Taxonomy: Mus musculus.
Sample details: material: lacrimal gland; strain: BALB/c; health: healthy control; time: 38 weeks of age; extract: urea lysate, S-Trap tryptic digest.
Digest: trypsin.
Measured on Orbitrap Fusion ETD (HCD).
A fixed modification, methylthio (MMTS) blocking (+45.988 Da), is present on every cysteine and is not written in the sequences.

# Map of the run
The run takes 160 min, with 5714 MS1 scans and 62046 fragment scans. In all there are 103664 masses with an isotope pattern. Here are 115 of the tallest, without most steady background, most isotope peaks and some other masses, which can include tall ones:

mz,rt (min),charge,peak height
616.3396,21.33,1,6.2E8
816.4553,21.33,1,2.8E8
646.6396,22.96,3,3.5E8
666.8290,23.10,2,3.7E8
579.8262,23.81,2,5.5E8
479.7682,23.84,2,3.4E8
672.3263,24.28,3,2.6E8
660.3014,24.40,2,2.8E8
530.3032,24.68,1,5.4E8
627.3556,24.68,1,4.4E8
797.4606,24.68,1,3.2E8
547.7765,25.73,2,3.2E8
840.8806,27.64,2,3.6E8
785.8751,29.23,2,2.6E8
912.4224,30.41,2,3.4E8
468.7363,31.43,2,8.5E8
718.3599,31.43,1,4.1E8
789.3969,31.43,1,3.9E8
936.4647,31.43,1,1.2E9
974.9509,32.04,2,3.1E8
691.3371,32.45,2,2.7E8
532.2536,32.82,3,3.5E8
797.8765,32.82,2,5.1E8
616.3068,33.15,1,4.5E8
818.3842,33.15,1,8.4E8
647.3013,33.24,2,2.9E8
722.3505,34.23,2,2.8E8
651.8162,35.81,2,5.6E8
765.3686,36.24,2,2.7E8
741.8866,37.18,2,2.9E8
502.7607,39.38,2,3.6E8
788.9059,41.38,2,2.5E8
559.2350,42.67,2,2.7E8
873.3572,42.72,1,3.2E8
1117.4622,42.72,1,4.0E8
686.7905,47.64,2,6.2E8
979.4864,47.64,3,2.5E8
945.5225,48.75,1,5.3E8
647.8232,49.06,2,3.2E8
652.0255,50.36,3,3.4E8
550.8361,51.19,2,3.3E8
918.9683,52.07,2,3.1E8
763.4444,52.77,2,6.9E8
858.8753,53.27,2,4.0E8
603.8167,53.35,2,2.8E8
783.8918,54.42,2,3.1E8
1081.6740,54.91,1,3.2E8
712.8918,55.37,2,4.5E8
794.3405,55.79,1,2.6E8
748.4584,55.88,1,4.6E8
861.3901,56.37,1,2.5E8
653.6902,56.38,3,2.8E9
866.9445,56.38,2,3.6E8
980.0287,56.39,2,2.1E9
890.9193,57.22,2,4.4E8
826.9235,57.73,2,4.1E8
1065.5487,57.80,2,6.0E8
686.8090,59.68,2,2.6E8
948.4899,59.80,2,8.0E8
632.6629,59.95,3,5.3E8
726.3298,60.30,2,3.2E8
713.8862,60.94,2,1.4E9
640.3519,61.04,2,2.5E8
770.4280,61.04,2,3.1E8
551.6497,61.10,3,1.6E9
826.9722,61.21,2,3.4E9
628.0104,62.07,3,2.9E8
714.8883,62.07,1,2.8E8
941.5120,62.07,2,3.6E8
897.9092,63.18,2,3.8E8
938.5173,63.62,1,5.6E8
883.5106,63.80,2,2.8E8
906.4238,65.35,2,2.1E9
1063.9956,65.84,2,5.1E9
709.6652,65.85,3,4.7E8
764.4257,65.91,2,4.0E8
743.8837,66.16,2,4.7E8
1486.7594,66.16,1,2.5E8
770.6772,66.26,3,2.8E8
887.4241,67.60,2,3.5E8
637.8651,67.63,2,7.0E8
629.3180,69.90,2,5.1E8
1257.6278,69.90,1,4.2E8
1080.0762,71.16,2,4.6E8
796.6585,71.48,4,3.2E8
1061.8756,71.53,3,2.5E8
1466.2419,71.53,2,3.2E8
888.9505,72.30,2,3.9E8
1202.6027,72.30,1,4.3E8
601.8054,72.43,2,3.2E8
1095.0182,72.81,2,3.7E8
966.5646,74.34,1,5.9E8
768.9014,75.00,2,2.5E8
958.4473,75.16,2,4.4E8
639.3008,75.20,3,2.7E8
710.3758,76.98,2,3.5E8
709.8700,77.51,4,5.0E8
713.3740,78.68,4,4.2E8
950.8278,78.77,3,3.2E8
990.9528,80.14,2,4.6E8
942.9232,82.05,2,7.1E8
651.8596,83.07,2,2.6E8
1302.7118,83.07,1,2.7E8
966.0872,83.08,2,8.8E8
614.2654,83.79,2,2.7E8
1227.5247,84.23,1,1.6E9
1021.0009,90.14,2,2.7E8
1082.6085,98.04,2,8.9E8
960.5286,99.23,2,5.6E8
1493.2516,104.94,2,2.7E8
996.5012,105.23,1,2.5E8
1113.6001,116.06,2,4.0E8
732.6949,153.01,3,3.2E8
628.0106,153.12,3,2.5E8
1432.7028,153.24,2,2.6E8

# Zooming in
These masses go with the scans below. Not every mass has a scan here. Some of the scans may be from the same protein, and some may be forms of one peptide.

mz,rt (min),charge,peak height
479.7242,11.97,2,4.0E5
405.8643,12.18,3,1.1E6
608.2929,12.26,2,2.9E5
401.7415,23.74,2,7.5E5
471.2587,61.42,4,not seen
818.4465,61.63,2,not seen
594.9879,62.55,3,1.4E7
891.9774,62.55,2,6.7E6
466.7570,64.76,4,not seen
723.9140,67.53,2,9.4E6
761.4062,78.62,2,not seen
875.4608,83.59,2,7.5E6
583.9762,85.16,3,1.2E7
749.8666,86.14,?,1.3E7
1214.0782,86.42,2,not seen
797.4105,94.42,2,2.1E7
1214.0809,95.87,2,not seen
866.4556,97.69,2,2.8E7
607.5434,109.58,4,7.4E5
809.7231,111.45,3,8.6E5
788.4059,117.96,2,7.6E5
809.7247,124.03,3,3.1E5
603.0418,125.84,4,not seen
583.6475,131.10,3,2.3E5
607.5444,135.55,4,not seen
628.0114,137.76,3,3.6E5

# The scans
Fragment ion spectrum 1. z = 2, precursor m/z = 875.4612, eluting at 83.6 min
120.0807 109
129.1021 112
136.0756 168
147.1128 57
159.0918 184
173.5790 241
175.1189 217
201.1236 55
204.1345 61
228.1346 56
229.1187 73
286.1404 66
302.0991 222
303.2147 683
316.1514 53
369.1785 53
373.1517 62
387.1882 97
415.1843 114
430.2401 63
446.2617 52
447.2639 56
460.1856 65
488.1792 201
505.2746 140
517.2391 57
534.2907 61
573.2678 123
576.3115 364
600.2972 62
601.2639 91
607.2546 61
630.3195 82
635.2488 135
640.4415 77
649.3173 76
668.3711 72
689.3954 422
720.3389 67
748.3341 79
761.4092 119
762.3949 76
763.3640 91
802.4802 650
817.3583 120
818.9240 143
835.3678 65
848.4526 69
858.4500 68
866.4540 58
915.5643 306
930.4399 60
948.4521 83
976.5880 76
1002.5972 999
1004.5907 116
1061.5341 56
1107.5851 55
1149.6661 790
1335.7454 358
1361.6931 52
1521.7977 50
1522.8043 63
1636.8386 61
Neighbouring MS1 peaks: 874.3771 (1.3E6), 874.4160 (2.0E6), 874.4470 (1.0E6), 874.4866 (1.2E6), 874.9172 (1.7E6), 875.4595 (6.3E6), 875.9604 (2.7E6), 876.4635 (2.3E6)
Annotation: y1+ +R at 175.1189, y2+ +K at 303.2147, y4+ +SD at 505.2746, y5+ +A at 576.3115, y6+ +L at 689.3954, y7+ +L at 802.4802, y8+ +I at 915.5643, y9+ +S at 1002.5972, y10+ +F at 1149.6661, y11+ +W at 1335.7454, y11++ at 668.3711, y13+ +GE at 1521.7977, y13++ at 761.4092, y14+ +N(+0.98) at 1636.8386, y14++ at 818.9240, b2+ +IN(+0.98) at 229.1187, b3+ +G at 286.1404, b4+ +E at 415.1843, b5+ +W at 601.2639, b6+ +F at 748.3341, b7+ +S at 835.3678, b8+ +I at 948.4521, b9+ +L at 1061.5341, b7-H2O+ at 817.3583, b8-H2O+ at 930.4399, a2+ at 201.1236, a4+ at 387.1882, a5+ at 573.2678, a6+ at 720.3389, prec-H2O++ at 866.4540, internal-N(+0.98)GE at 302.0991, internal-GEW at 373.1517, internal-N(+0.98)GEW at 488.1792, Imm-F at 120.0807, Imm-W at 159.0918, y13+ iso1 at 1522.8043
Candidates: {"IN(+0.98)GEWFSILLASDKR": "99%"}
From: Major urinary protein 4 (Mup4, P11590)

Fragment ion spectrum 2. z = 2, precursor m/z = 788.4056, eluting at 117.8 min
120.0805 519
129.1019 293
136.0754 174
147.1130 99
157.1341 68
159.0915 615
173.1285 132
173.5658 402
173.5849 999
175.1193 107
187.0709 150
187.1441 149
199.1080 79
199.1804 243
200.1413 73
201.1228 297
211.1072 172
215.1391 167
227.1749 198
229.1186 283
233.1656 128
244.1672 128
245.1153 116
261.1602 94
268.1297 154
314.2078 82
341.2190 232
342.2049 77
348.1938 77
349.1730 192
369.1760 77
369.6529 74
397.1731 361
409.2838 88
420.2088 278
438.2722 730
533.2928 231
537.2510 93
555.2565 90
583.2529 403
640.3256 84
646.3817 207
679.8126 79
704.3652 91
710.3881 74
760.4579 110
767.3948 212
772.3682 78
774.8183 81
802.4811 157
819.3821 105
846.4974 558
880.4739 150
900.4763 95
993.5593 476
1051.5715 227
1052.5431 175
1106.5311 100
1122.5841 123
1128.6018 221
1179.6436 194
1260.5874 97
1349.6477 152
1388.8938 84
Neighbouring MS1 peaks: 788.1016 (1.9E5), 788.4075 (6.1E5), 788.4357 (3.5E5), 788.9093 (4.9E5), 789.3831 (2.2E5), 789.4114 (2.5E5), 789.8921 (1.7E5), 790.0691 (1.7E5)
Annotation: y1+ +K at 147.1130, y3+ +SD at 349.1730, y4+ +A at 420.2088, y5+ +L at 533.2928, y6+ +L at 646.3817, y8+ +SI at 846.4974, y9+ +F at 993.5593, y10+ +W at 1179.6436, b2+ +IN(-17.03) at 211.1072, b3+ +G at 268.1297, b4+ +E at 397.1731, b5+ +W at 583.2529, y1-H2O+ at 129.1019, y2-NH3+ at 245.1153, a4+ at 369.1760, a5+ at 555.2565, internal-SIL at 314.2078, internal-FSI at 348.1938, Imm-F at 120.0805, Imm-W at 159.0915
Candidates: {"IN(-17.03)GEWFSILLASDK": "75%", "something else": "25%"}
From: Major urinary protein 4 (Mup4, P11590), if the peptide is right

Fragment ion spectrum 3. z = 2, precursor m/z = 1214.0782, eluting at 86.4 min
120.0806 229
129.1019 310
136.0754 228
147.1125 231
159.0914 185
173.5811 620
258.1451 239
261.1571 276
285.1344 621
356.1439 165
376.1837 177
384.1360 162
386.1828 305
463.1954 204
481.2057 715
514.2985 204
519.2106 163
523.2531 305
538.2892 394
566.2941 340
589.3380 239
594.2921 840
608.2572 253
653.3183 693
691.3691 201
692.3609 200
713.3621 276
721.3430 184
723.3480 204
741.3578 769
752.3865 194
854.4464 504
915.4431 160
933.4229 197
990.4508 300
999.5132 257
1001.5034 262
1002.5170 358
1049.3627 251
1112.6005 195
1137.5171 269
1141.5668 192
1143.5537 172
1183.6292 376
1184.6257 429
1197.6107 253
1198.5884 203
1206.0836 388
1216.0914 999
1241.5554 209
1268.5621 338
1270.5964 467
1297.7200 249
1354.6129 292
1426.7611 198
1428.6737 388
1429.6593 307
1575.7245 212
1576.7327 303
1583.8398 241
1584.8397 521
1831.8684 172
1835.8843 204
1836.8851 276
Annotation: y1+ +K at 147.1125, y6+ at 691.3691, b2+ +FH at 285.1344, b3+ +T at 386.1828, b6+ +VID at 713.3621, y1-H2O+ at 129.1019, y2-H2O+ at 258.1451, Imm-F at 120.0806
Candidates: {"FHTVIDGECSEIFLVADKTEK": "90%"}
From: Major urinary protein 4 (Mup4, P11590)
Further peaks fit a co-eluting peptide: EDVHLFLFGTPEEYVNYVEK, 2+, precursor 1214.58. Ions: b4+ at 481.2057, y4+ at 538.2892, b5+ at 594.2921, b6+ at 741.3578, b7+ at 854.4464, b8+ at 1001.5034

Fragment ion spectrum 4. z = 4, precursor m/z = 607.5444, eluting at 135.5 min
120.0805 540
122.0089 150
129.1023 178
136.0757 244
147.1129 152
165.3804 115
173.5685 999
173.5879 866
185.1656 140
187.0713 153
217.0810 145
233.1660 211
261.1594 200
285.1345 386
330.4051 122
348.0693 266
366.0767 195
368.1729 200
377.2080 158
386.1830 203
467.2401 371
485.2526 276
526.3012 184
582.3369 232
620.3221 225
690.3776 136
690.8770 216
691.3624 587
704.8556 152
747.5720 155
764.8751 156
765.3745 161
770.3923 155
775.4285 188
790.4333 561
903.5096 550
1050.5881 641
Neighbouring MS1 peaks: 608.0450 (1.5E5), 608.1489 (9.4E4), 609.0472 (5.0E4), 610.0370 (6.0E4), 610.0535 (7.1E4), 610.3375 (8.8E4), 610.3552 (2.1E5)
Same neutral mass as scan 3, at another charge, but 49 min later. Shared peaks include that scan's b2+, b3+, y1+ and y6+.
Annotation: y1+ +K at 147.1129, y3+ +TE at 377.2080, y5+ +DK at 620.3221, y6+ +A at 691.3624, y7+ +V at 790.4333, y8+ +L at 903.5096, y9+ +F at 1050.5881, y10++ +I at 582.3369, y12++ +SE at 690.3776, y13++ +C at 764.8751, b2+ +FH at 285.1345, b3+ +T at 386.1830, b4+ +V at 485.2526, b7+ +IDG at 770.3923, y1-H2O+ at 129.1023, b3-H2O+ at 368.1729, b4-H2O+ at 467.2401, internal-GE at 187.0713, internal-SE at 217.0810, internal-IF-CO at 233.1660, internal-IF at 261.1594, internal-ECS-H2O at 348.0693, internal-ECS at 366.0767, Imm-F at 120.0805, y12++ iso1 at 690.8770, y13++ iso1 at 765.3745
Candidates: {"FHTVIDGECSEIFLVADKTEK": "99%"}
From: Major urinary protein 4 (Mup4, P11590)

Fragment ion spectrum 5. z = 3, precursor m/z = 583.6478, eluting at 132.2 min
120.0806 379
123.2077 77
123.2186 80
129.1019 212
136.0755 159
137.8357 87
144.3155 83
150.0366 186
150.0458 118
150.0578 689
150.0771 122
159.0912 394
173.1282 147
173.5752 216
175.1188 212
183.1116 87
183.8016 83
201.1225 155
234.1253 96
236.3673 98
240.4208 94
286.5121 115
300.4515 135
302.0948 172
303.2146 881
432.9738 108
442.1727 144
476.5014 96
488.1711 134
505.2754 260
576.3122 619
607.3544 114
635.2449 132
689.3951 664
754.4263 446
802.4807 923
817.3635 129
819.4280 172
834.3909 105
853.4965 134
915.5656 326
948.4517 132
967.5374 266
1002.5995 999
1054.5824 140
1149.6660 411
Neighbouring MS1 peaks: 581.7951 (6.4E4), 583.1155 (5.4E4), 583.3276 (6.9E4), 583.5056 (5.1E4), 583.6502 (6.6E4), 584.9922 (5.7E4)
Against scan 1, the neutral mass is about 0.99 Da lighter. The peaks in common include scan 1's y2+, y4+, y5+, y6+, y7+, y8+, y9+ and y10+.
Annotation: y1+ +R at 175.1188, y2+ +K at 303.2146, y4+ +SD at 505.2754, y5+ +A at 576.3122, y6+ +L at 689.3951, y7+ +L at 802.4807, y8+ +I at 915.5656, y9+ +S at 1002.5995, y10+ +F at 1149.6660, internal-SI-CO at 173.1282, internal-SI-H2O at 183.1116, internal-SI at 201.1225, Imm-F at 120.0806, Imm-W at 159.0912
Candidates: {"INGEWFSILLASDKR": "99%"}
From: Major urinary protein 4 (Mup4, P11590)

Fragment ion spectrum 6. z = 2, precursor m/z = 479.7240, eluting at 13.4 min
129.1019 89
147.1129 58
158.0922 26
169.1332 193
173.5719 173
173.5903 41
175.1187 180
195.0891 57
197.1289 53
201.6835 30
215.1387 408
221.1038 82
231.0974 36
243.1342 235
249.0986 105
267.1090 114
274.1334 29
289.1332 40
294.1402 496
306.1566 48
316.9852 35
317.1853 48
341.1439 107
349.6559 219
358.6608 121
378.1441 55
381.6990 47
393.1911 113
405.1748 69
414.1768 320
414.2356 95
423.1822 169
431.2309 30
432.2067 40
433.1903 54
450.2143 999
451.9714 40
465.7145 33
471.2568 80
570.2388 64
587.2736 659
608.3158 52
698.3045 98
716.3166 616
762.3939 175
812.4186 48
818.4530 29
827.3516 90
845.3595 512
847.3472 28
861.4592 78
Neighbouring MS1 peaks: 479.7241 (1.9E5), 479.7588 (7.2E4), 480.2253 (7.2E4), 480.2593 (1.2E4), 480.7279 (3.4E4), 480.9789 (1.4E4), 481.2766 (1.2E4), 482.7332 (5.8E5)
Annotation: y1+ +R at 175.1187, y2+ +M at 306.1566, y3+ +S at 393.1911, y4+ +G at 450.2143, y5+ +H at 587.2736, y5++ at 294.1402, y6+ +E at 716.3166, y6++ at 358.6608, y7+ +E at 845.3595, y7++ at 423.1822, b2+ +IE at 243.1342, y1-NH3+ at 158.0922, y2-NH3+ at 289.1332, y4-H2O+ at 432.2067, y4-NH3+ at 433.1903, y5-NH3+ at 570.2388, y6-H2O+ at 698.3045, y6-H2O++ at 349.6559, y7-H2O+ at 827.3516, y7-H2O++ at 414.1768, a2+ at 215.1387, internal-HG at 195.0891, internal-EH-H2O at 249.0986, internal-EH at 267.1090
Candidates: {"IEEHGSMR": "99%"}
From: Major urinary protein 4 (Mup4, P11590) (or a close relative)

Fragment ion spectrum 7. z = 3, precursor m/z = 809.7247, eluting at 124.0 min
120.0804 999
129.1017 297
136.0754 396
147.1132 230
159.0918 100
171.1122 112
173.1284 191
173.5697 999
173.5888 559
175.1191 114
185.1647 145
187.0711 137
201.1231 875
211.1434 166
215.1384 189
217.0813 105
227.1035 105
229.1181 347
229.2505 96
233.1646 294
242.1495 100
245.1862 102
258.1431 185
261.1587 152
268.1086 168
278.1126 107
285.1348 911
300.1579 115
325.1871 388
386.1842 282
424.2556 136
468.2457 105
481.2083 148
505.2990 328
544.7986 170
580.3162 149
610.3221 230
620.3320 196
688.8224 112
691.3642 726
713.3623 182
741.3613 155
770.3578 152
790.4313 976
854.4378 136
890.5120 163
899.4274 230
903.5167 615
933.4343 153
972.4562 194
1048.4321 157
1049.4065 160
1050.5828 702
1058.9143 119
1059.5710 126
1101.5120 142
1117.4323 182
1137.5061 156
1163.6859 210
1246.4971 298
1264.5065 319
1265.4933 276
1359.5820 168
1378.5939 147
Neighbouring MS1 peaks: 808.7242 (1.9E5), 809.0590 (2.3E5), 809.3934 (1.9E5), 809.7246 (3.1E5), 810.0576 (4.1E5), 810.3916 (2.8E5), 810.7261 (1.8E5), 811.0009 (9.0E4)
Same neutral mass as scan 4, at another charge, but 12 min earlier. Recurring here: scan 4's b2+, b3+, y1+, y5+, y6+, y7+, y8+ and y9+.
Annotation: y1+ +K at 147.1132, y4+ +KTE at 505.2990, y5+ +D at 620.3320, y6+ +A at 691.3642, y7+ +V at 790.4313, y8+ +L at 903.5167, y9+ +F at 1050.5828, b2+ +FH at 285.1348, b3+ +T at 386.1842, b6+ +VID at 713.3623, b8+ +GE at 899.4274, b9+ +C at 1048.4321, b11+ +SE at 1264.5065, y1-H2O+ at 129.1017, y2-H2O+ at 258.1431, b11-H2O+ at 1246.4971, b12-H2O+ at 1359.5820, internal-VA at 171.1122, internal-TV-CO at 173.1284, internal-GE at 187.0711, internal-TV at 201.1231, internal-SE at 217.0813, internal-ID at 229.1181, internal-IF-CO at 233.1646, internal-IF at 261.1587, Imm-F at 120.0804
Candidates: {"FHTVIDGECSEIFLVADKTEK": "99%"}
From: Major urinary protein 4 (Mup4, P11590)

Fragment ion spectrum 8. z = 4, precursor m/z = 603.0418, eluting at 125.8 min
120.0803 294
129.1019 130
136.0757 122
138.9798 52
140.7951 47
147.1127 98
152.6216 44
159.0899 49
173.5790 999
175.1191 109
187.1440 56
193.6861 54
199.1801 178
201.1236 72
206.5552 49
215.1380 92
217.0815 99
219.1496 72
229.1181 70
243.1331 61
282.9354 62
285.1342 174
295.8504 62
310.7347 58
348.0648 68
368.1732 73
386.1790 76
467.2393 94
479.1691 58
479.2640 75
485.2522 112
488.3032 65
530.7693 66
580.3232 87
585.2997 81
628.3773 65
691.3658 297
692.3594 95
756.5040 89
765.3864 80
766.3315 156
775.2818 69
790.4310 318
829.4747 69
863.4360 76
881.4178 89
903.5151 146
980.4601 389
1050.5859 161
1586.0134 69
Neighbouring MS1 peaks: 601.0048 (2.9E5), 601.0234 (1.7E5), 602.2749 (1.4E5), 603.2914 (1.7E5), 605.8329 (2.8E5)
Annotation: none
Candidates: unidentified

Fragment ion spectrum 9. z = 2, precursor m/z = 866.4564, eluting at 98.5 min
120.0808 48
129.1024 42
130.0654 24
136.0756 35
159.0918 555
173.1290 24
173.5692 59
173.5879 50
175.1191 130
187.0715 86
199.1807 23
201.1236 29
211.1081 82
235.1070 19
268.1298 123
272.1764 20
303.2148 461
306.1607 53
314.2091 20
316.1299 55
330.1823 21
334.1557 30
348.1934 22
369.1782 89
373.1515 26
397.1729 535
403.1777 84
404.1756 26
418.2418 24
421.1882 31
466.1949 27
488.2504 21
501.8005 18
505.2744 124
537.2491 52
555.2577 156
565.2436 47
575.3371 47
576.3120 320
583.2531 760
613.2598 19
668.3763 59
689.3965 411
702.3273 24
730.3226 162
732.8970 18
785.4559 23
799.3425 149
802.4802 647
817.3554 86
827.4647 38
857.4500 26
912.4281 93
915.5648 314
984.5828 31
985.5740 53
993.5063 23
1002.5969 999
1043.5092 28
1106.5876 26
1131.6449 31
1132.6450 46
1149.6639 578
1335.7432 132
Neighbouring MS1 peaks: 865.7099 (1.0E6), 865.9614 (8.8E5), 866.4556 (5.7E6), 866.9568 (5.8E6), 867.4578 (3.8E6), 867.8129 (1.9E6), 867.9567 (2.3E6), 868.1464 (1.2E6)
Relative to scan 5, this peptide measures about 17.02 Da lighter. The peaks in common include scan 5's y2+, y4+, y5+, y6+, y7+, y8+, y9+ and y10+.
Annotation: y1+ +R at 175.1191, y2+ +K at 303.2148, y3+ +D at 418.2418, y4+ +S at 505.2744, y5+ +A at 576.3120, y6+ +L at 689.3965, y7+ +L at 802.4802, y8+ +I at 915.5648, y9+ +S at 1002.5969, y9++ at 501.8005, y10+ +F at 1149.6639, y10++ at 575.3371, y11+ +W at 1335.7432, y11++ at 668.3763, y12++ +E at 732.8970, b2+ +IN(-17.03) at 211.1081, b3+ +G at 268.1298, b4+ +E at 397.1729, b5+ +W at 583.2531, b6+ +F at 730.3226, b7+ +S at 817.3554, y4-NH3+ at 488.2504, y7-NH3+ at 785.4559, y9-H2O+ at 984.5828, y9-NH3+ at 985.5740, y10-H2O+ at 1131.6449, y10-NH3+ at 1132.6450, b5-H2O+ at 565.2436, b7-H2O+ at 799.3425, b8-H2O+ at 912.4281, a4+ at 369.1782, a5+ at 555.2577, a6+ at 702.3273, prec-H2O++ at 857.4500, internal-SI-CO at 173.1290, internal-GE at 187.0715, internal-SI at 201.1236, internal-FS at 235.1070, internal-WF-CO at 306.1607, internal-SIL at 314.2091, internal-EW at 316.1299, internal-FSI-H2O at 330.1823, internal-WF at 334.1557, internal-FSI at 348.1934, internal-GEW at 373.1515, internal-WFS-H2O at 403.1777, internal-WFS at 421.1882, Imm-F at 120.0808, Imm-W at 159.0918
Candidates: {"IN(-17.03)GEWFSILLASDKR": "75%", "something else": "25%"}
From: Major urinary protein 4 (Mup4, P11590), if the peptide is right

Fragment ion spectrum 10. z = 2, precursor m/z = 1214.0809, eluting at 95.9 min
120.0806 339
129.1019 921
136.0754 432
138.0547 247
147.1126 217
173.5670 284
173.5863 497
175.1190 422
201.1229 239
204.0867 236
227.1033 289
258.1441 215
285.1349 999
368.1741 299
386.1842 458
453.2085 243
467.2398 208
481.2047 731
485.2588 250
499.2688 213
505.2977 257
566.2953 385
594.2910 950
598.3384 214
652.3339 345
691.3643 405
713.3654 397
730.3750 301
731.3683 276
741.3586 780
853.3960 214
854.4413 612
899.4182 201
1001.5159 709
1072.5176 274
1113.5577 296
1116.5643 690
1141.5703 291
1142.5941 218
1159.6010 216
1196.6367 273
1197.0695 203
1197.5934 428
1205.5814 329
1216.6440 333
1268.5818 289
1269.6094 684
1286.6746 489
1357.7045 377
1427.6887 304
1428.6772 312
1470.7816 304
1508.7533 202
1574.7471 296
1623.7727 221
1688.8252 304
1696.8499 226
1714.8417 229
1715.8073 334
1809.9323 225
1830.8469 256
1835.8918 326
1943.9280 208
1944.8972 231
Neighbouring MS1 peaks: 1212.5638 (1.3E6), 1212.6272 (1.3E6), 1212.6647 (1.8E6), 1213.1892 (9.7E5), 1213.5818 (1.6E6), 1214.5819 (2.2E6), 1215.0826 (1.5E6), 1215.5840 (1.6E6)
Same neutral mass as scan 4, in a different charge state, but 40 min earlier. Recurring here: scan 4's b2+, b3+, b4+, y1+ and y6+.
Annotation: y1+ +K at 147.1126, y4+ +KTE at 505.2977, y6+ +AD at 691.3643, b2+ +FH at 285.1349, b3+ +T at 386.1842, b4+ +V at 485.2588, b5+ +I at 598.3384, b6+ +D at 713.3654, b8+ +GE at 899.4182, y1-H2O+ at 129.1019, y2-H2O+ at 258.1441, b3-H2O+ at 368.1741, b4-H2O+ at 467.2398, prec-NH3++ at 1205.5814, Imm-F at 120.0806
Candidates: {"FHTVIDGECSEIFLVADKTEK": "90%"}
From: Major urinary protein 4 (Mup4, P11590)

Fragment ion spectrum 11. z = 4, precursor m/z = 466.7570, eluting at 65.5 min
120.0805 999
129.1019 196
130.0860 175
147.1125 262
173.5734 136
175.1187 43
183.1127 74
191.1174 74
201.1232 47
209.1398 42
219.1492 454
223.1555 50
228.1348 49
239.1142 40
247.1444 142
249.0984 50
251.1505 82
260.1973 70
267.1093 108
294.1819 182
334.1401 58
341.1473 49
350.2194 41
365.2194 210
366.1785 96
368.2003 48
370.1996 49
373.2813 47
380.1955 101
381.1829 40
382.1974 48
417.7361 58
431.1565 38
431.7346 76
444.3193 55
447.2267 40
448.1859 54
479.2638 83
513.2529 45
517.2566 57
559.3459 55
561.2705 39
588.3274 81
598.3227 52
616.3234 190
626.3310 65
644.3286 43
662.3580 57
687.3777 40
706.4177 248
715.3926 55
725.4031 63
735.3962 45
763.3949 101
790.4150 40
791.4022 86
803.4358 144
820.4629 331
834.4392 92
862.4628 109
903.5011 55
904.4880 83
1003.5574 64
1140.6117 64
Annotation: y1+ +K at 147.1125, y2+ +F at 294.1819, y3+ +A at 365.2194, y3++ at 183.1127, y7+ at 790.4150, y8+ +L at 903.5011, b2+ +VF at 247.1444, b6+ at 725.4031, b7+ +H at 862.4628, b7++ at 431.7346, y1-H2O+ at 129.1019, y1-NH3+ at 130.0860, y6-NH3+ at 662.3580, a2+ at 219.1492, internal-SL at 201.1232, internal-HI-CO at 223.1555, internal-EH-CO at 239.1142, internal-EH-H2O at 249.0984, internal-HI at 251.1505, internal-EH at 267.1093, internal-IHV at 350.2194, internal-VEH at 366.1785, internal-EHI at 380.1955, internal-VEHI at 479.2638, internal-EHIH at 517.2566, Imm-F at 120.0805
Candidates: {"VFVEHIHVLE(-18.01)NSLAFK": "55%", "VFVEHIHVLENS(-18.01)LAFK": "30%", "something else": "15%"}
The peaks do not settle the modification site.
From: Major urinary protein 4 (Mup4, P11590)

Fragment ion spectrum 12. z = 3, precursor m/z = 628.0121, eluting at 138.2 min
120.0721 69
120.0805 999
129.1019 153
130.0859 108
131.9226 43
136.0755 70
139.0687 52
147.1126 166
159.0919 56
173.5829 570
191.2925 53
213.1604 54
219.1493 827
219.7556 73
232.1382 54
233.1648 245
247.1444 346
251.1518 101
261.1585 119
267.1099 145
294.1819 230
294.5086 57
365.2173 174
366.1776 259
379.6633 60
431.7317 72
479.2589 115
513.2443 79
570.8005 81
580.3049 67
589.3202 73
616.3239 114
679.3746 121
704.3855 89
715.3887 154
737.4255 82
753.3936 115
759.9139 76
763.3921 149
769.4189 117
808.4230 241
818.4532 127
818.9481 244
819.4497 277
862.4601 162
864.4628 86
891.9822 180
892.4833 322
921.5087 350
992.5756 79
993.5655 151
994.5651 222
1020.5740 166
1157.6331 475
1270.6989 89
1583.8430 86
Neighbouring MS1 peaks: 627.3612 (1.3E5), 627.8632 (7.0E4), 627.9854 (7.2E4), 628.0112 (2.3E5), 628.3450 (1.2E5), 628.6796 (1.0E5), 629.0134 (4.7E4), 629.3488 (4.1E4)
Annotation: y1+ +K at 147.1126, y2+ +F at 294.1819, y3+ +A at 365.2173, y6+ +NSL at 679.3746, y7+ +E at 808.4230, y8+ +L at 921.5087, y9+ +V at 1020.5740, y10+ +H at 1157.6331, y11+ +I at 1270.6989, y12++ +H at 704.3855, y14++ +VE at 818.4532, y15++ +F at 891.9822, b2+ +VF at 247.1444, b7+ at 862.4601, b7++ at 431.7317, y1-H2O+ at 129.1019, y1-NH3+ at 130.0859, y10-NH3++ at 570.8005, y13-H2O++ at 759.9139, a2+ at 219.1493, internal-VL at 213.1604, internal-HI at 251.1518, internal-EH at 267.1099, internal-VEH at 366.1776, internal-VEHI at 479.2589, internal-FVEH at 513.2443, Imm-F at 120.0805, y14++ iso1 at 818.9481, y14++ iso2 at 819.4497, y15++ iso1 at 892.4833
Candidates: {"VFVEHIHVLENSLAFK": "99%"}
From: Major urinary protein 4 (Mup4, P11590)

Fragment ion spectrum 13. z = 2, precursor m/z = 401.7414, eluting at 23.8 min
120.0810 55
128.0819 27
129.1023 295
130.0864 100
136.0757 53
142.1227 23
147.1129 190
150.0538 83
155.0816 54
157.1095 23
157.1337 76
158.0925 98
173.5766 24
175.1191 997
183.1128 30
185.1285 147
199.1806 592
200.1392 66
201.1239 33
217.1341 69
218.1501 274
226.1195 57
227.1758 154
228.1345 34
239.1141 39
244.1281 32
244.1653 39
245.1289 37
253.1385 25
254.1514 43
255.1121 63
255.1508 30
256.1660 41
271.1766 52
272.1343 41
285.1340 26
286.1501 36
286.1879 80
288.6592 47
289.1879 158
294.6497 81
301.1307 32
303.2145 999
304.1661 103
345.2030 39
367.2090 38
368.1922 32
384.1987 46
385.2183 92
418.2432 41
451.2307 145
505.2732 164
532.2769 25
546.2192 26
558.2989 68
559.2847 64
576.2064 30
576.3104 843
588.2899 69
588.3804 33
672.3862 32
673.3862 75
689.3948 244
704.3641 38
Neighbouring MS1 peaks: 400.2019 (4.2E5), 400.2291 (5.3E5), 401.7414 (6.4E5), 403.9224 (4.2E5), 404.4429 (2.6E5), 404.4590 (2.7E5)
Against scan 5, this peptide measures about 946.45 Da lighter. Shared peaks include that scan's y1+, y2+, y4+, y5+ and y6+.
Annotation: y1+ +R at 175.1191, y2+ +K at 303.2145, y3+ +D at 418.2432, y4+ +S at 505.2732, y4++ at 253.1385, y5+ +A at 576.3104, y5++ at 288.6592, y6+ +L at 689.3948, y6++ at 345.2030, b2+ +LL at 227.1758, y1-H2O+ at 157.1095, y1-NH3+ at 158.0925, y2-NH3+ at 286.1879, y5-H2O+ at 558.2989, y5-NH3+ at 559.2847, a2+ at 199.1806, internal-LA-CO at 157.1337, internal-LA at 185.1285, internal-DK at 244.1281
Candidates: {"LLASDKR": "80%", "ILASDKR": "20%"}
The sequence fits with Ile and with Leu.
From: Major urinary protein 4 (Mup4, P11590) (or a close relative)

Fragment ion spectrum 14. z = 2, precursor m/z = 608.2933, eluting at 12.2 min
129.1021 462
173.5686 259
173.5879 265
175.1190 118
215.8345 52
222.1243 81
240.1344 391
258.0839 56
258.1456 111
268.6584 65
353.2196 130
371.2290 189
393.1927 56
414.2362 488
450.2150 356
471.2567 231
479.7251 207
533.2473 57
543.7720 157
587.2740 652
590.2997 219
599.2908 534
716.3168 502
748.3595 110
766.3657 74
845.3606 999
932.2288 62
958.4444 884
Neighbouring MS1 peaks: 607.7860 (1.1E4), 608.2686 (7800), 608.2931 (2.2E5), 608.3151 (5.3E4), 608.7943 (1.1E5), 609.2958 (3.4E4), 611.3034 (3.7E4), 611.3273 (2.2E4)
Against scan 6, the neutral mass is about 257.14 Da heavier. Shared peaks include scan 6's y1+, y3+, y4+, y5+, y6+ and y7+.
Annotation: y1+ +R at 175.1190, y3+ +SM at 393.1927, y4+ +G at 450.2150, y5+ +H at 587.2740, y6+ +E at 716.3168, y7+ +E at 845.3606, y8+ +I at 958.4444, y8++ at 479.7251, y9++ +K at 543.7720, b2+ +EK at 258.1456, b3+ +I at 371.2290, b2-H2O+ at 240.1344, b3-H2O+ at 353.2196, b6-H2O+ at 748.3595, prec-H2O++ at 599.2908
Candidates: {"EKIEEHGSMR": "99%"}
From: Major urinary protein 4 (Mup4, P11590) (or a close relative)

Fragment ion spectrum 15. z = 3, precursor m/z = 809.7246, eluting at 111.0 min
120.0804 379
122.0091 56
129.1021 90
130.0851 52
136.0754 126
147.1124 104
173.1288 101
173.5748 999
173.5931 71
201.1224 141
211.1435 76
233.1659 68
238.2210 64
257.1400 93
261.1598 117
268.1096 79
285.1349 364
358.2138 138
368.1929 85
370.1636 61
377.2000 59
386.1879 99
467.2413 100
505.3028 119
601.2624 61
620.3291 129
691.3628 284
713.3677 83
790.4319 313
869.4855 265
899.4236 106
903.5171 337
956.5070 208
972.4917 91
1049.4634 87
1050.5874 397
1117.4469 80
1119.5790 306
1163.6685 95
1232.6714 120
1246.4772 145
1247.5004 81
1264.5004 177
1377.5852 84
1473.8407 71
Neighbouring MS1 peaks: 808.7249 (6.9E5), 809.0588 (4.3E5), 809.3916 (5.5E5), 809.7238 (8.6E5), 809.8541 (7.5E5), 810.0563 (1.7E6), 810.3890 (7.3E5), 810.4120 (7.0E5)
Same precursor as scan 7, but 13 min earlier. Recurring here: scan 7's b11+, y1+, y4+, y5+, y6+, y7+, y8+ and y9+.
Annotation: y1+ +K at 147.1124, y3+ +TE at 377.2000, y4+ +K at 505.3028, y5+ +D at 620.3291, y6+ +A at 691.3628, y7+ +V at 790.4319, y8+ +L at 903.5171, y9+ +F at 1050.5874, y10+ +I at 1163.6685, b2+ +FH at 285.1349, b3+ +T at 386.1879, b6+ +VID at 713.3677, b8+ +GE at 899.4236, b11+ +CSE at 1264.5004, b12+ +I at 1377.5852, y1-H2O+ at 129.1021, y1-NH3+ at 130.0851, b4-H2O+ at 467.2413, b10-H2O+ at 1117.4469, b11-H2O+ at 1246.4772, a2+ at 257.1400, internal-TV-CO at 173.1288, internal-TV at 201.1224, internal-IF-CO at 233.1659, internal-IF at 261.1598, Imm-F at 120.0804
Candidates: {"FHTVIDGECSEIFLVADKTEK": "99%"}
From: Major urinary protein 4 (Mup4, P11590)

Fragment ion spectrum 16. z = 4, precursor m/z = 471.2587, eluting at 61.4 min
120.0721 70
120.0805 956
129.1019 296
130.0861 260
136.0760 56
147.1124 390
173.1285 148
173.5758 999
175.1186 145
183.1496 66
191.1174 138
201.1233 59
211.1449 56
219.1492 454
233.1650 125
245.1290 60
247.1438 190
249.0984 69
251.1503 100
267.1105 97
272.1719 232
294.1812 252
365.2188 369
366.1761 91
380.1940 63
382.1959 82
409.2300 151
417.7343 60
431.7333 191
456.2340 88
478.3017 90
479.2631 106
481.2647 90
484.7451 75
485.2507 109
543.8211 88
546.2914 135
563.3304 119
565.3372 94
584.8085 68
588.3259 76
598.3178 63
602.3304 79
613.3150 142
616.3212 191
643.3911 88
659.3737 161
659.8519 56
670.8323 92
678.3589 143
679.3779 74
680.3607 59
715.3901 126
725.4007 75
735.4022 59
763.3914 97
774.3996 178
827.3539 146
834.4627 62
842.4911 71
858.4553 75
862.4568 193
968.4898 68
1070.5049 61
Same neutral mass as scan 12, in a different charge state, but 77 min earlier. The peaks in common include scan 12's b2+, b7+, b7++, y1+, y2+, y3+ and y6+.
Annotation: y1+ +K at 147.1124, y2+ +F at 294.1812, y3+ +A at 365.2188, y4+ +L at 478.3017, y5+ +S at 565.3372, y6+ +N at 679.3779, b2+ +VF at 247.1438, b6+ at 725.4007, b7+ +H at 862.4568, b7++ at 431.7333, b8++ +V at 481.2647, b10++ +LE at 602.3304, y1-H2O+ at 129.1019, y1-NH3+ at 130.0861, a2+ at 219.1492, a7+ at 834.4627, internal-VEH at 366.1761, internal-EHI at 380.1940, internal-VEHI at 479.2631, Imm-F at 120.0805
Candidates: {"VFVEHIHVLENSLAFK": "99%"}
From: Major urinary protein 4 (Mup4, P11590)

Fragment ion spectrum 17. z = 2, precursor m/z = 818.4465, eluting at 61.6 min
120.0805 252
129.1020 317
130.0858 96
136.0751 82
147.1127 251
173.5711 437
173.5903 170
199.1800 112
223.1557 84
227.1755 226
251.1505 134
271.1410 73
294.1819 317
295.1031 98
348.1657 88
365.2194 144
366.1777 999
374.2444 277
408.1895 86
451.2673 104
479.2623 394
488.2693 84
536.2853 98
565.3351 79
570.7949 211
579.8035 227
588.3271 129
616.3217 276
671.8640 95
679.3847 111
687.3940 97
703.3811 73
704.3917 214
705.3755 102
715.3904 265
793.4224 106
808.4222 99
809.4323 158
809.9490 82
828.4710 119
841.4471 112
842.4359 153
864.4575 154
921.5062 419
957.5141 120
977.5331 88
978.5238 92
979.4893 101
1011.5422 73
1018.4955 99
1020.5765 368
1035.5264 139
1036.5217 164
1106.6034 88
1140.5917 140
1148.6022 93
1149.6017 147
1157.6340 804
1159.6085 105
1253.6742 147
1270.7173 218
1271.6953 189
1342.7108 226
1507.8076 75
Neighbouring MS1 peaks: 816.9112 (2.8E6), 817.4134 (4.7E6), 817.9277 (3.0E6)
Relative to scan 16, the neutral mass is about 246.13 Da lighter. The peaks in common include that scan's y1+, y2+, y3+, y5+ and y6+. Shifted by that mass: that scan's b6+ to 479.2623 (b4+ here), b7+ to 616.3217 (b5+ here).
Annotation: y1+ +K at 147.1127, y2+ +F at 294.1819, y3+ +A at 365.2194, y5+ +SL at 565.3351, y6+ +N at 679.3847, y7+ +E at 808.4222, y8+ +L at 921.5062, y9+ +V at 1020.5765, y10+ +H at 1157.6340, y11+ +I at 1270.7173, y12++ +H at 704.3917, b3+ +VEH at 366.1777, b4+ +I at 479.2623, b5+ +H at 616.3217, b6+ +V at 715.3904, b7+ +L at 828.4710, b8+ +E at 957.5141, b9++ +N at 536.2853, b10++ +S at 579.8035, b12+ +LA at 1342.7108, b12++ at 671.8640, y1-H2O+ at 129.1020, y1-NH3+ at 130.0858, b3-H2O+ at 348.1657, b10-H2O+ at 1140.5917, b10-H2O++ at 570.7949, b11-H2O+ at 1253.6742, a4+ at 451.2673, a5+ at 588.3271, a6+ at 687.3940, internal-HI-CO at 223.1557, internal-HI at 251.1505, Imm-F at 120.0805
Candidates: {"VEHIHVLENSLAFK": "99%"}
From: Major urinary protein 4 (Mup4, P11590)

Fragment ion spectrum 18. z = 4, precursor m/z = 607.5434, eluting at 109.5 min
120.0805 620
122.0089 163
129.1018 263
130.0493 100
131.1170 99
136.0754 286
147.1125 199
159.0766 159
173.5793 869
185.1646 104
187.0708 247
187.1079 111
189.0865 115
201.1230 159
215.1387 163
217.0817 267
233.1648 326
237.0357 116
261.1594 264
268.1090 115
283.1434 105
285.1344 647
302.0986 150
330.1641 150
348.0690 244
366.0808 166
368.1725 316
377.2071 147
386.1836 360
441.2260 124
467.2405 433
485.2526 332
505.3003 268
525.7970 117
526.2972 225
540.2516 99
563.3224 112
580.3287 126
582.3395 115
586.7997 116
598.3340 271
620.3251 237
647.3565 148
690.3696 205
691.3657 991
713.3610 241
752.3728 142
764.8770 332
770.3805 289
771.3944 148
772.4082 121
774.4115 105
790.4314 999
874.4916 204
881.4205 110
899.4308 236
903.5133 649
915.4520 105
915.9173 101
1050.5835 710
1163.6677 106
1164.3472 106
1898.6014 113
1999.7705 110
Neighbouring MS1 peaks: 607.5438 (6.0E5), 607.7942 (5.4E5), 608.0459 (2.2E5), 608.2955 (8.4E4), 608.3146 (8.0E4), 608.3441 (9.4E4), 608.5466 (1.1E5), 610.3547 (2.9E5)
Same neutral mass as scan 3, at another charge, but 23 min later. Recurring here: that scan's b2+, b3+, b6+, y1+ and y6+.
Annotation: y1+ +K at 147.1125, y3+ +TE at 377.2071, y4+ +K at 505.3003, y5+ +D at 620.3251, y6+ +A at 691.3657, y7+ +V at 790.4314, y8+ +L at 903.5133, y9+ +F at 1050.5835, y9++ at 525.7970, y10+ +I at 1163.6677, y10++ at 582.3395, y12++ +SE at 690.3696, y13++ +C at 764.8770, b2+ +FH at 285.1344, b3+ +T at 386.1836, b4+ +V at 485.2526, b5+ +I at 598.3340, b6+ +D at 713.3610, b7+ +G at 770.3805, b8+ +E at 899.4308, y1-H2O+ at 129.1018, y7-H2O+ at 772.4082, b3-H2O+ at 368.1725, b4-H2O+ at 467.2405, b5-H2O+ at 580.3287, b7-H2O+ at 752.3728, b8-H2O+ at 881.4205, internal-GE-CO at 159.0766, internal-GE at 187.0708, internal-SE-CO at 189.0865, internal-TV at 201.1230, internal-SE at 217.0817, internal-IF-CO at 233.1648, internal-CS at 237.0357, internal-IF at 261.1594, internal-DGE at 302.0986, internal-SEI at 330.1641, internal-ECS-H2O at 348.0690, internal-ECS at 366.0808, Imm-F at 120.0805
Candidates: {"FHTVIDGECSEIFLVADKTEK": "99%"}
From: Major urinary protein 4 (Mup4, P11590)

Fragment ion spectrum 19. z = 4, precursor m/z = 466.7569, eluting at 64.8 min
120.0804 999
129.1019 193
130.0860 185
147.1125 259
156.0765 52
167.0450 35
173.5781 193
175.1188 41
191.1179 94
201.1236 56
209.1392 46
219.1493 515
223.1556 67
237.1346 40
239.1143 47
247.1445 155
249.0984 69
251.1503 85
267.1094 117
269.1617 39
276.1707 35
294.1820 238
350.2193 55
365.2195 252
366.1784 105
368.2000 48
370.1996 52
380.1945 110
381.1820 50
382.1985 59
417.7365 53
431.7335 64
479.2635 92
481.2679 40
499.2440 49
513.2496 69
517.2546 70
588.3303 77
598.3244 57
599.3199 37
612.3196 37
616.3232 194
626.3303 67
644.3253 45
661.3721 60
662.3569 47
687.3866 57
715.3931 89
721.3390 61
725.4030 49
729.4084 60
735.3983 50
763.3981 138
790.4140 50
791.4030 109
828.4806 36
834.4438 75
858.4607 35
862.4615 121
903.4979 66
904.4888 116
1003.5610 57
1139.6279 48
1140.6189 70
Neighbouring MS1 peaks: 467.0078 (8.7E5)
Against scan 16, this peptide measures about 18.01 Da lighter. The peaks in common include that scan's b2+, b6+, b7+, b7++, b8++, y1+, y2+ and y3+. Shifted by that mass: that scan's y6+ to 661.3721.
Annotation: y1+ +K at 147.1125, y2+ +F at 294.1820, y3+ +A at 365.2195, y6+ +NS(-18.01)L at 661.3721, y7+ +E at 790.4140, y8+ +L at 903.4979, y10+ +HV at 1139.6279, b2+ +VF at 247.1445, b5+ +VEH at 612.3196, b6+ +I at 725.4030, b7+ +H at 862.4615, b7++ at 431.7335, b8++ +V at 481.2679, y1-H2O+ at 129.1019, y1-NH3+ at 130.0860, y2-H2O+ at 276.1707, a2+ at 219.1493, internal-HV-CO at 209.1392, internal-HI-CO at 223.1556, internal-HV at 237.1346, internal-EH-CO at 239.1143, internal-EH-H2O at 249.0984, internal-HI at 251.1503, internal-EH at 267.1094, internal-IHV at 350.2193, internal-VEH at 366.1784, internal-EHI at 380.1945, internal-VEHI at 479.2635, internal-FVEH at 513.2496, internal-EHIH at 517.2546, Imm-F at 120.0804
Candidates: {"VFVEHIHVLENS(-18.01)LAFK": "60%", "VFVEHIHVLE(-18.01)NSLAFK": "25%", "something else": "15%"}
The peaks do not settle the modification site.
From: Major urinary protein 4 (Mup4, P11590)

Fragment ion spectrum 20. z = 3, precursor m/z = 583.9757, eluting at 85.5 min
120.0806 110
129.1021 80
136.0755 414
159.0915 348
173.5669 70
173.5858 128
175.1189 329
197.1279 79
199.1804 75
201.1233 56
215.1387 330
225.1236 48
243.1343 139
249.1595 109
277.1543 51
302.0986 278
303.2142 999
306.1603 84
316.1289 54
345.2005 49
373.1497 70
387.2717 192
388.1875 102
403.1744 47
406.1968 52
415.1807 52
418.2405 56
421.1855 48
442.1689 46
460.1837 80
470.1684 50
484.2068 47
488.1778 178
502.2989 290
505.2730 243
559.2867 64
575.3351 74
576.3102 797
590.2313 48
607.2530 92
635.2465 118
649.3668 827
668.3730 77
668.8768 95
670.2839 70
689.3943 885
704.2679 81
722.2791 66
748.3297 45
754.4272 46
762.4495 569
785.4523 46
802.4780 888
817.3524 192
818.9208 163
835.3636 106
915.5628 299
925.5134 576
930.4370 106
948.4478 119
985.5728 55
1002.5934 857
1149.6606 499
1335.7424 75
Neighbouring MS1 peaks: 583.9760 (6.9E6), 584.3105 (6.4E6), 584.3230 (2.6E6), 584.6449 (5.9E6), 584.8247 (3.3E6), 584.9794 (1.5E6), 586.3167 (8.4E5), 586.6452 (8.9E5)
The same neutral mass as scan 1, in a different charge state, but 2 min later. Shared peaks include that scan's y6+, y7+, y8+, y9+, y10+, y11+, y11++ and y14++.
Annotation: y1+ +R at 175.1189, y2+ +K at 303.2142, y3+ +D at 418.2405, y4+ +S at 505.2730, y5+ +A at 576.3102, y6+ +L at 689.3943, y6++ at 345.2005, y7+ +L at 802.4780, y8+ +I at 915.5628, y9+ +S at 1002.5934, y10+ +F at 1149.6606, y10++ at 575.3351, y11+ +W at 1335.7424, y11++ at 668.3730, y14++ +N(+0.98)GE at 818.9208, b4+ at 415.1807, b6+ +WF at 748.3297, b7+ +S at 835.3636, b8+ +I at 948.4478, y5-NH3+ at 559.2867, y7-NH3+ at 785.4523, y9-NH3+ at 985.5728, b7-H2O+ at 817.3524, b8-H2O+ at 930.4370, a2+ at 201.1233, internal-N(+0.98)GE at 302.0986, internal-EW at 316.1289, internal-GEW at 373.1497, internal-WFS-H2O at 403.1744, internal-WFS at 421.1855, internal-N(+0.98)GEW at 488.1778, Imm-F at 120.0806, Imm-W at 159.0915, y11++ iso1 at 668.8768
Candidates: {"IN(+0.98)GEWFSILLASDKR": "98%"}
From: Major urinary protein 4 (Mup4, P11590)

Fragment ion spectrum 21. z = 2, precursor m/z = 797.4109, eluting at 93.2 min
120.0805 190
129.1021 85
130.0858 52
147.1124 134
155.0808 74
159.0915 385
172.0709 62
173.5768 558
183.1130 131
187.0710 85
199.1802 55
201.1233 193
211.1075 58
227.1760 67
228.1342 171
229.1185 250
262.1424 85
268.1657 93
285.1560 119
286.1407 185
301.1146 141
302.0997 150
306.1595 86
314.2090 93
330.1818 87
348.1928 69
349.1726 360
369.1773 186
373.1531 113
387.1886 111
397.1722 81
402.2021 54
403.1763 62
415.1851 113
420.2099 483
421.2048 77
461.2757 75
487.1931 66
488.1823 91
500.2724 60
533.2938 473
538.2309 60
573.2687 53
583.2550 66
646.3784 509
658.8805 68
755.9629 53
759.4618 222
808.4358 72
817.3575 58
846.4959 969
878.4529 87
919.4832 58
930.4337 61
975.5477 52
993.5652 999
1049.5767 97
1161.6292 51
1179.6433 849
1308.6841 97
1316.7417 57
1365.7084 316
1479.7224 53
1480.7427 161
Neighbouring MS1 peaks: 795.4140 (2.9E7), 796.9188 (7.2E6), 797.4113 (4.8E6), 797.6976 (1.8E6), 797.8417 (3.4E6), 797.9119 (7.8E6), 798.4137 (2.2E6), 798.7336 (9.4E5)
Compared with scan 20, this peptide measures about 156.10 Da lighter. The peaks in common include that scan's b4+. Moved by the same mass: scan 20's y2+ to 147.1124 (y1+ here), y3+ to 262.1424 (y2+ here), y4+ to 349.1726 (y3+ here), y5+ to 420.2099 (y4+ here), y6+ to 533.2938 (y5+ here).
Annotation: y1+ +K at 147.1124, y2+ +D at 262.1424, y3+ +S at 349.1726, y4+ +A at 420.2099, y5+ +L at 533.2938, y6+ +L at 646.3784, y7+ +I at 759.4618, y8+ +S at 846.4959, y9+ +F at 993.5652, y10+ +W at 1179.6433, y11+ +E at 1308.6841, y12+ +G at 1365.7084, y13+ +N(+0.98) at 1480.7427, b2+ +IN(+0.98) at 229.1185, b3+ +G at 286.1407, b4+ +E at 415.1851, y1-H2O+ at 129.1021, y1-NH3+ at 130.0858, y4-H2O+ at 402.2021, y9-H2O+ at 975.5477, y10-H2O+ at 1161.6292, b2-H2O+ at 211.1075, b4-H2O+ at 397.1722, b5-H2O+ at 583.2550, b7-H2O+ at 817.3575, b8-H2O+ at 930.4337, a2+ at 201.1233, a4+ at 387.1886, internal-GE at 187.0710, internal-IL-CO at 199.1802, internal-IL at 227.1760, internal-N(+0.98)GE at 302.0997, internal-SIL at 314.2090, internal-FSI-H2O at 330.1818, internal-FSI at 348.1928, internal-GEW at 373.1531, internal-FSIL at 461.2757, internal-N(+0.98)GEW at 488.1823, Imm-F at 120.0805, Imm-W at 159.0915
Candidates: {"IN(+0.98)GEWFSILLASDK": "99%"}
From: Major urinary protein 4 (Mup4, P11590)

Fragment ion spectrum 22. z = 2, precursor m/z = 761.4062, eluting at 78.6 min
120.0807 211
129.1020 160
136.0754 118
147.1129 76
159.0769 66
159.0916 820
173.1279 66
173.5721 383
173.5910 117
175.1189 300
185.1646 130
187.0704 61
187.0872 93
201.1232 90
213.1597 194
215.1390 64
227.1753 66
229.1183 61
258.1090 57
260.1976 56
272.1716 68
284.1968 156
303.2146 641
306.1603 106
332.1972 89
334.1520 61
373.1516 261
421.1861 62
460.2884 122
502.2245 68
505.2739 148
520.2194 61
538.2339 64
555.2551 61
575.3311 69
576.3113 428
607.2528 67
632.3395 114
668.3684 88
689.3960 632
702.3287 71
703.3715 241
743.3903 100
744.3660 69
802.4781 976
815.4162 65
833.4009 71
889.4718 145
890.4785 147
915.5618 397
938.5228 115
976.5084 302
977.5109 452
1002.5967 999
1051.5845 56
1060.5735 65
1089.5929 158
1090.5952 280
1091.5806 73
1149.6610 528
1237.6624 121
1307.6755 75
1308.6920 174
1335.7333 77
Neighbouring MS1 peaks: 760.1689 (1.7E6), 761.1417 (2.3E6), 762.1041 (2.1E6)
Against scan 5, this peptide measures about 227.12 Da lighter. The peaks in common include scan 5's y2+, y4+, y5+, y6+, y7+, y8+, y9+ and y10+.
Annotation: y1+ +R at 175.1189, y2+ +K at 303.2146, y4+ +SD at 505.2739, y5+ +A at 576.3113, y6+ +L at 689.3960, y7+ +L at 802.4781, y8+ +I at 915.5618, y9+ +S at 1002.5967, y10+ +F at 1149.6610, y10++ at 575.3311, y11+ +W at 1335.7333, y11++ at 668.3684, b2+ +GE at 187.0704, b3+ +W at 373.1516, b4+ +F at 520.2194, b5+ +S at 607.2528, b6-H2O+ at 702.3287, b7-H2O+ at 815.4162, a2+ at 159.0769, internal-SI-CO at 173.1279, internal-SI at 201.1232, internal-IL at 227.1753, internal-WFS at 421.1861, Imm-F at 120.0807, Imm-W at 159.0916
Candidates: {"GEWFSILLASDKR": "99%"}
From: Major urinary protein 4 (Mup4, P11590)

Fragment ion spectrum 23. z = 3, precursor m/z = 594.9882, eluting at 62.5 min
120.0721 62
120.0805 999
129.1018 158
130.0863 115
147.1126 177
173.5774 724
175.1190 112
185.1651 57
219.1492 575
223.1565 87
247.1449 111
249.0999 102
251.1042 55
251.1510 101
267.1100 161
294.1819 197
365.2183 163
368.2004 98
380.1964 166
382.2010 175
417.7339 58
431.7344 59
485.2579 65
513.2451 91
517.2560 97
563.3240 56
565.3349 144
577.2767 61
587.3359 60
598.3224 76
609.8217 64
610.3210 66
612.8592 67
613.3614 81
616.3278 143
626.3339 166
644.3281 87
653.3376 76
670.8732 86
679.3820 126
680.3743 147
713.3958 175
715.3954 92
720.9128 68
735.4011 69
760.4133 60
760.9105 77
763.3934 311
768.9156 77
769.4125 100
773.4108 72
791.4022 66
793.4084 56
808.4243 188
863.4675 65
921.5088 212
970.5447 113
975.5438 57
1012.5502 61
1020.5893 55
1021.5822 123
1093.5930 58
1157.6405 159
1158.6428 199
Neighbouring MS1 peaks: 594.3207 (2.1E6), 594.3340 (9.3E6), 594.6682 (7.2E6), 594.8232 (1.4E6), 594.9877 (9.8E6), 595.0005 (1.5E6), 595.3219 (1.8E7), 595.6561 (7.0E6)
Relative to scan 16, this peptide measures about 99.06 Da lighter. The peaks in common include that scan's y1+, y2+, y3+, y5+ and y6+. Moved by the same mass, divided by the ion's charge: scan 16's b6+ to 626.3339 (b5+ here), b7+ to 763.3934 (b6+ here), b7++ to 382.2010 (b6++ here), b8++ to 431.7344 (b7++ here).
Annotation: y1+ +K at 147.1126, y2+ +F at 294.1819, y3+ +A at 365.2183, y5+ +SL at 565.3349, y6+ +N at 679.3820, y7+ +E at 808.4243, y8+ +L at 921.5088, y9+ +V at 1020.5893, y10+ +H at 1157.6405, y13++ +EHI at 768.9156, b2+ +FV at 247.1449, b4+ +EH at 513.2451, b5+ +I at 626.3339, b6+ +H at 763.3934, b6++ at 382.2010, b7++ +V at 431.7344, b8+ +L at 975.5438, b10++ +EN at 609.8217, b11++ +S at 653.3376, y1-H2O+ at 129.1018, y1-NH3+ at 130.0863, y7-NH3+ at 791.4022, y13-NH3++ at 760.4133, b11-H2O++ at 644.3281, a2+ at 219.1492, a6+ at 735.4011, internal-HI-CO at 223.1565, internal-EH-H2O at 249.0999, internal-HI at 251.1510, internal-EH at 267.1100, internal-EHI at 380.1964, internal-EHIH at 517.2560, Imm-F at 120.0805, b10++ iso1 at 610.3210, y13-NH3++ iso1 at 760.9105, y13++ iso1 at 769.4125, y10+ iso1 at 1158.6428
Candidates: {"FVEHIHVLENSLAFK": "99%"}
From: Major urinary protein 4 (Mup4, P11590)

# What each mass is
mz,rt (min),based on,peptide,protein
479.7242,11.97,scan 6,IEEHGSMR,Mup4 (or a close relative)
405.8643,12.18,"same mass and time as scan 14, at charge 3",EKIEEHGSMR,Mup4 (or a close relative)
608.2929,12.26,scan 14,EKIEEHGSMR,Mup4 (or a close relative)
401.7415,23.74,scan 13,LLASDKR (I or L uncertain),Mup4 (or a close relative)
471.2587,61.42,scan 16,VFVEHIHVLENSLAFK,Mup4
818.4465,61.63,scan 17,VEHIHVLENSLAFK,Mup4
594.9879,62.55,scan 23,FVEHIHVLENSLAFK,Mup4
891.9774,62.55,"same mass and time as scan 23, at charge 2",FVEHIHVLENSLAFK,Mup4
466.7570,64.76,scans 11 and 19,VFVEHIHVLENS(-18.01)LAFK (site uncertain),Mup4
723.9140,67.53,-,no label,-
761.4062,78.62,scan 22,GEWFSILLASDKR,Mup4
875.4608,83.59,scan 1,IN(+0.98)GEWFSILLASDKR,Mup4
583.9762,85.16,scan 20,IN(+0.98)GEWFSILLASDKR,Mup4
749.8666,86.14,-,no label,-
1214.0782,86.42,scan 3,FHTVIDGECSEIFLVADKTEK,Mup4
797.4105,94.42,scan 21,IN(+0.98)GEWFSILLASDK,Mup4
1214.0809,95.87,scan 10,FHTVIDGECSEIFLVADKTEK,Mup4
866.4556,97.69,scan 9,IN(-17.03)GEWFSILLASDKR (uncertain),"Mup4, if the peptide is right"
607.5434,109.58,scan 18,FHTVIDGECSEIFLVADKTEK,Mup4
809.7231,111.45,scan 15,FHTVIDGECSEIFLVADKTEK,Mup4
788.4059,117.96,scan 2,IN(-17.03)GEWFSILLASDK (uncertain),"Mup4, if the peptide is right"
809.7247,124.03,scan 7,FHTVIDGECSEIFLVADKTEK,Mup4
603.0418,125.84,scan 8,no label,-
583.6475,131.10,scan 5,INGEWFSILLASDKR,Mup4
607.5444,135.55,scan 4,FHTVIDGECSEIFLVADKTEK,Mup4
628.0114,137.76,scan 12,VFVEHIHVLENSLAFK,Mup4

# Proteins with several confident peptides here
- Scans 1, 3, 4, 5, 6, 7, 10, 11, 12, 13, 14, 15, 16, 17, 18, 19, 20, 21, 22 and 23: 10 peptides of Major urinary protein 4 (Mup4, P11590). These scans cover residues 31-92 of its 178 residues. 3 of the peptides could also come from a close relative. Scans 2 and 9 may belong here too.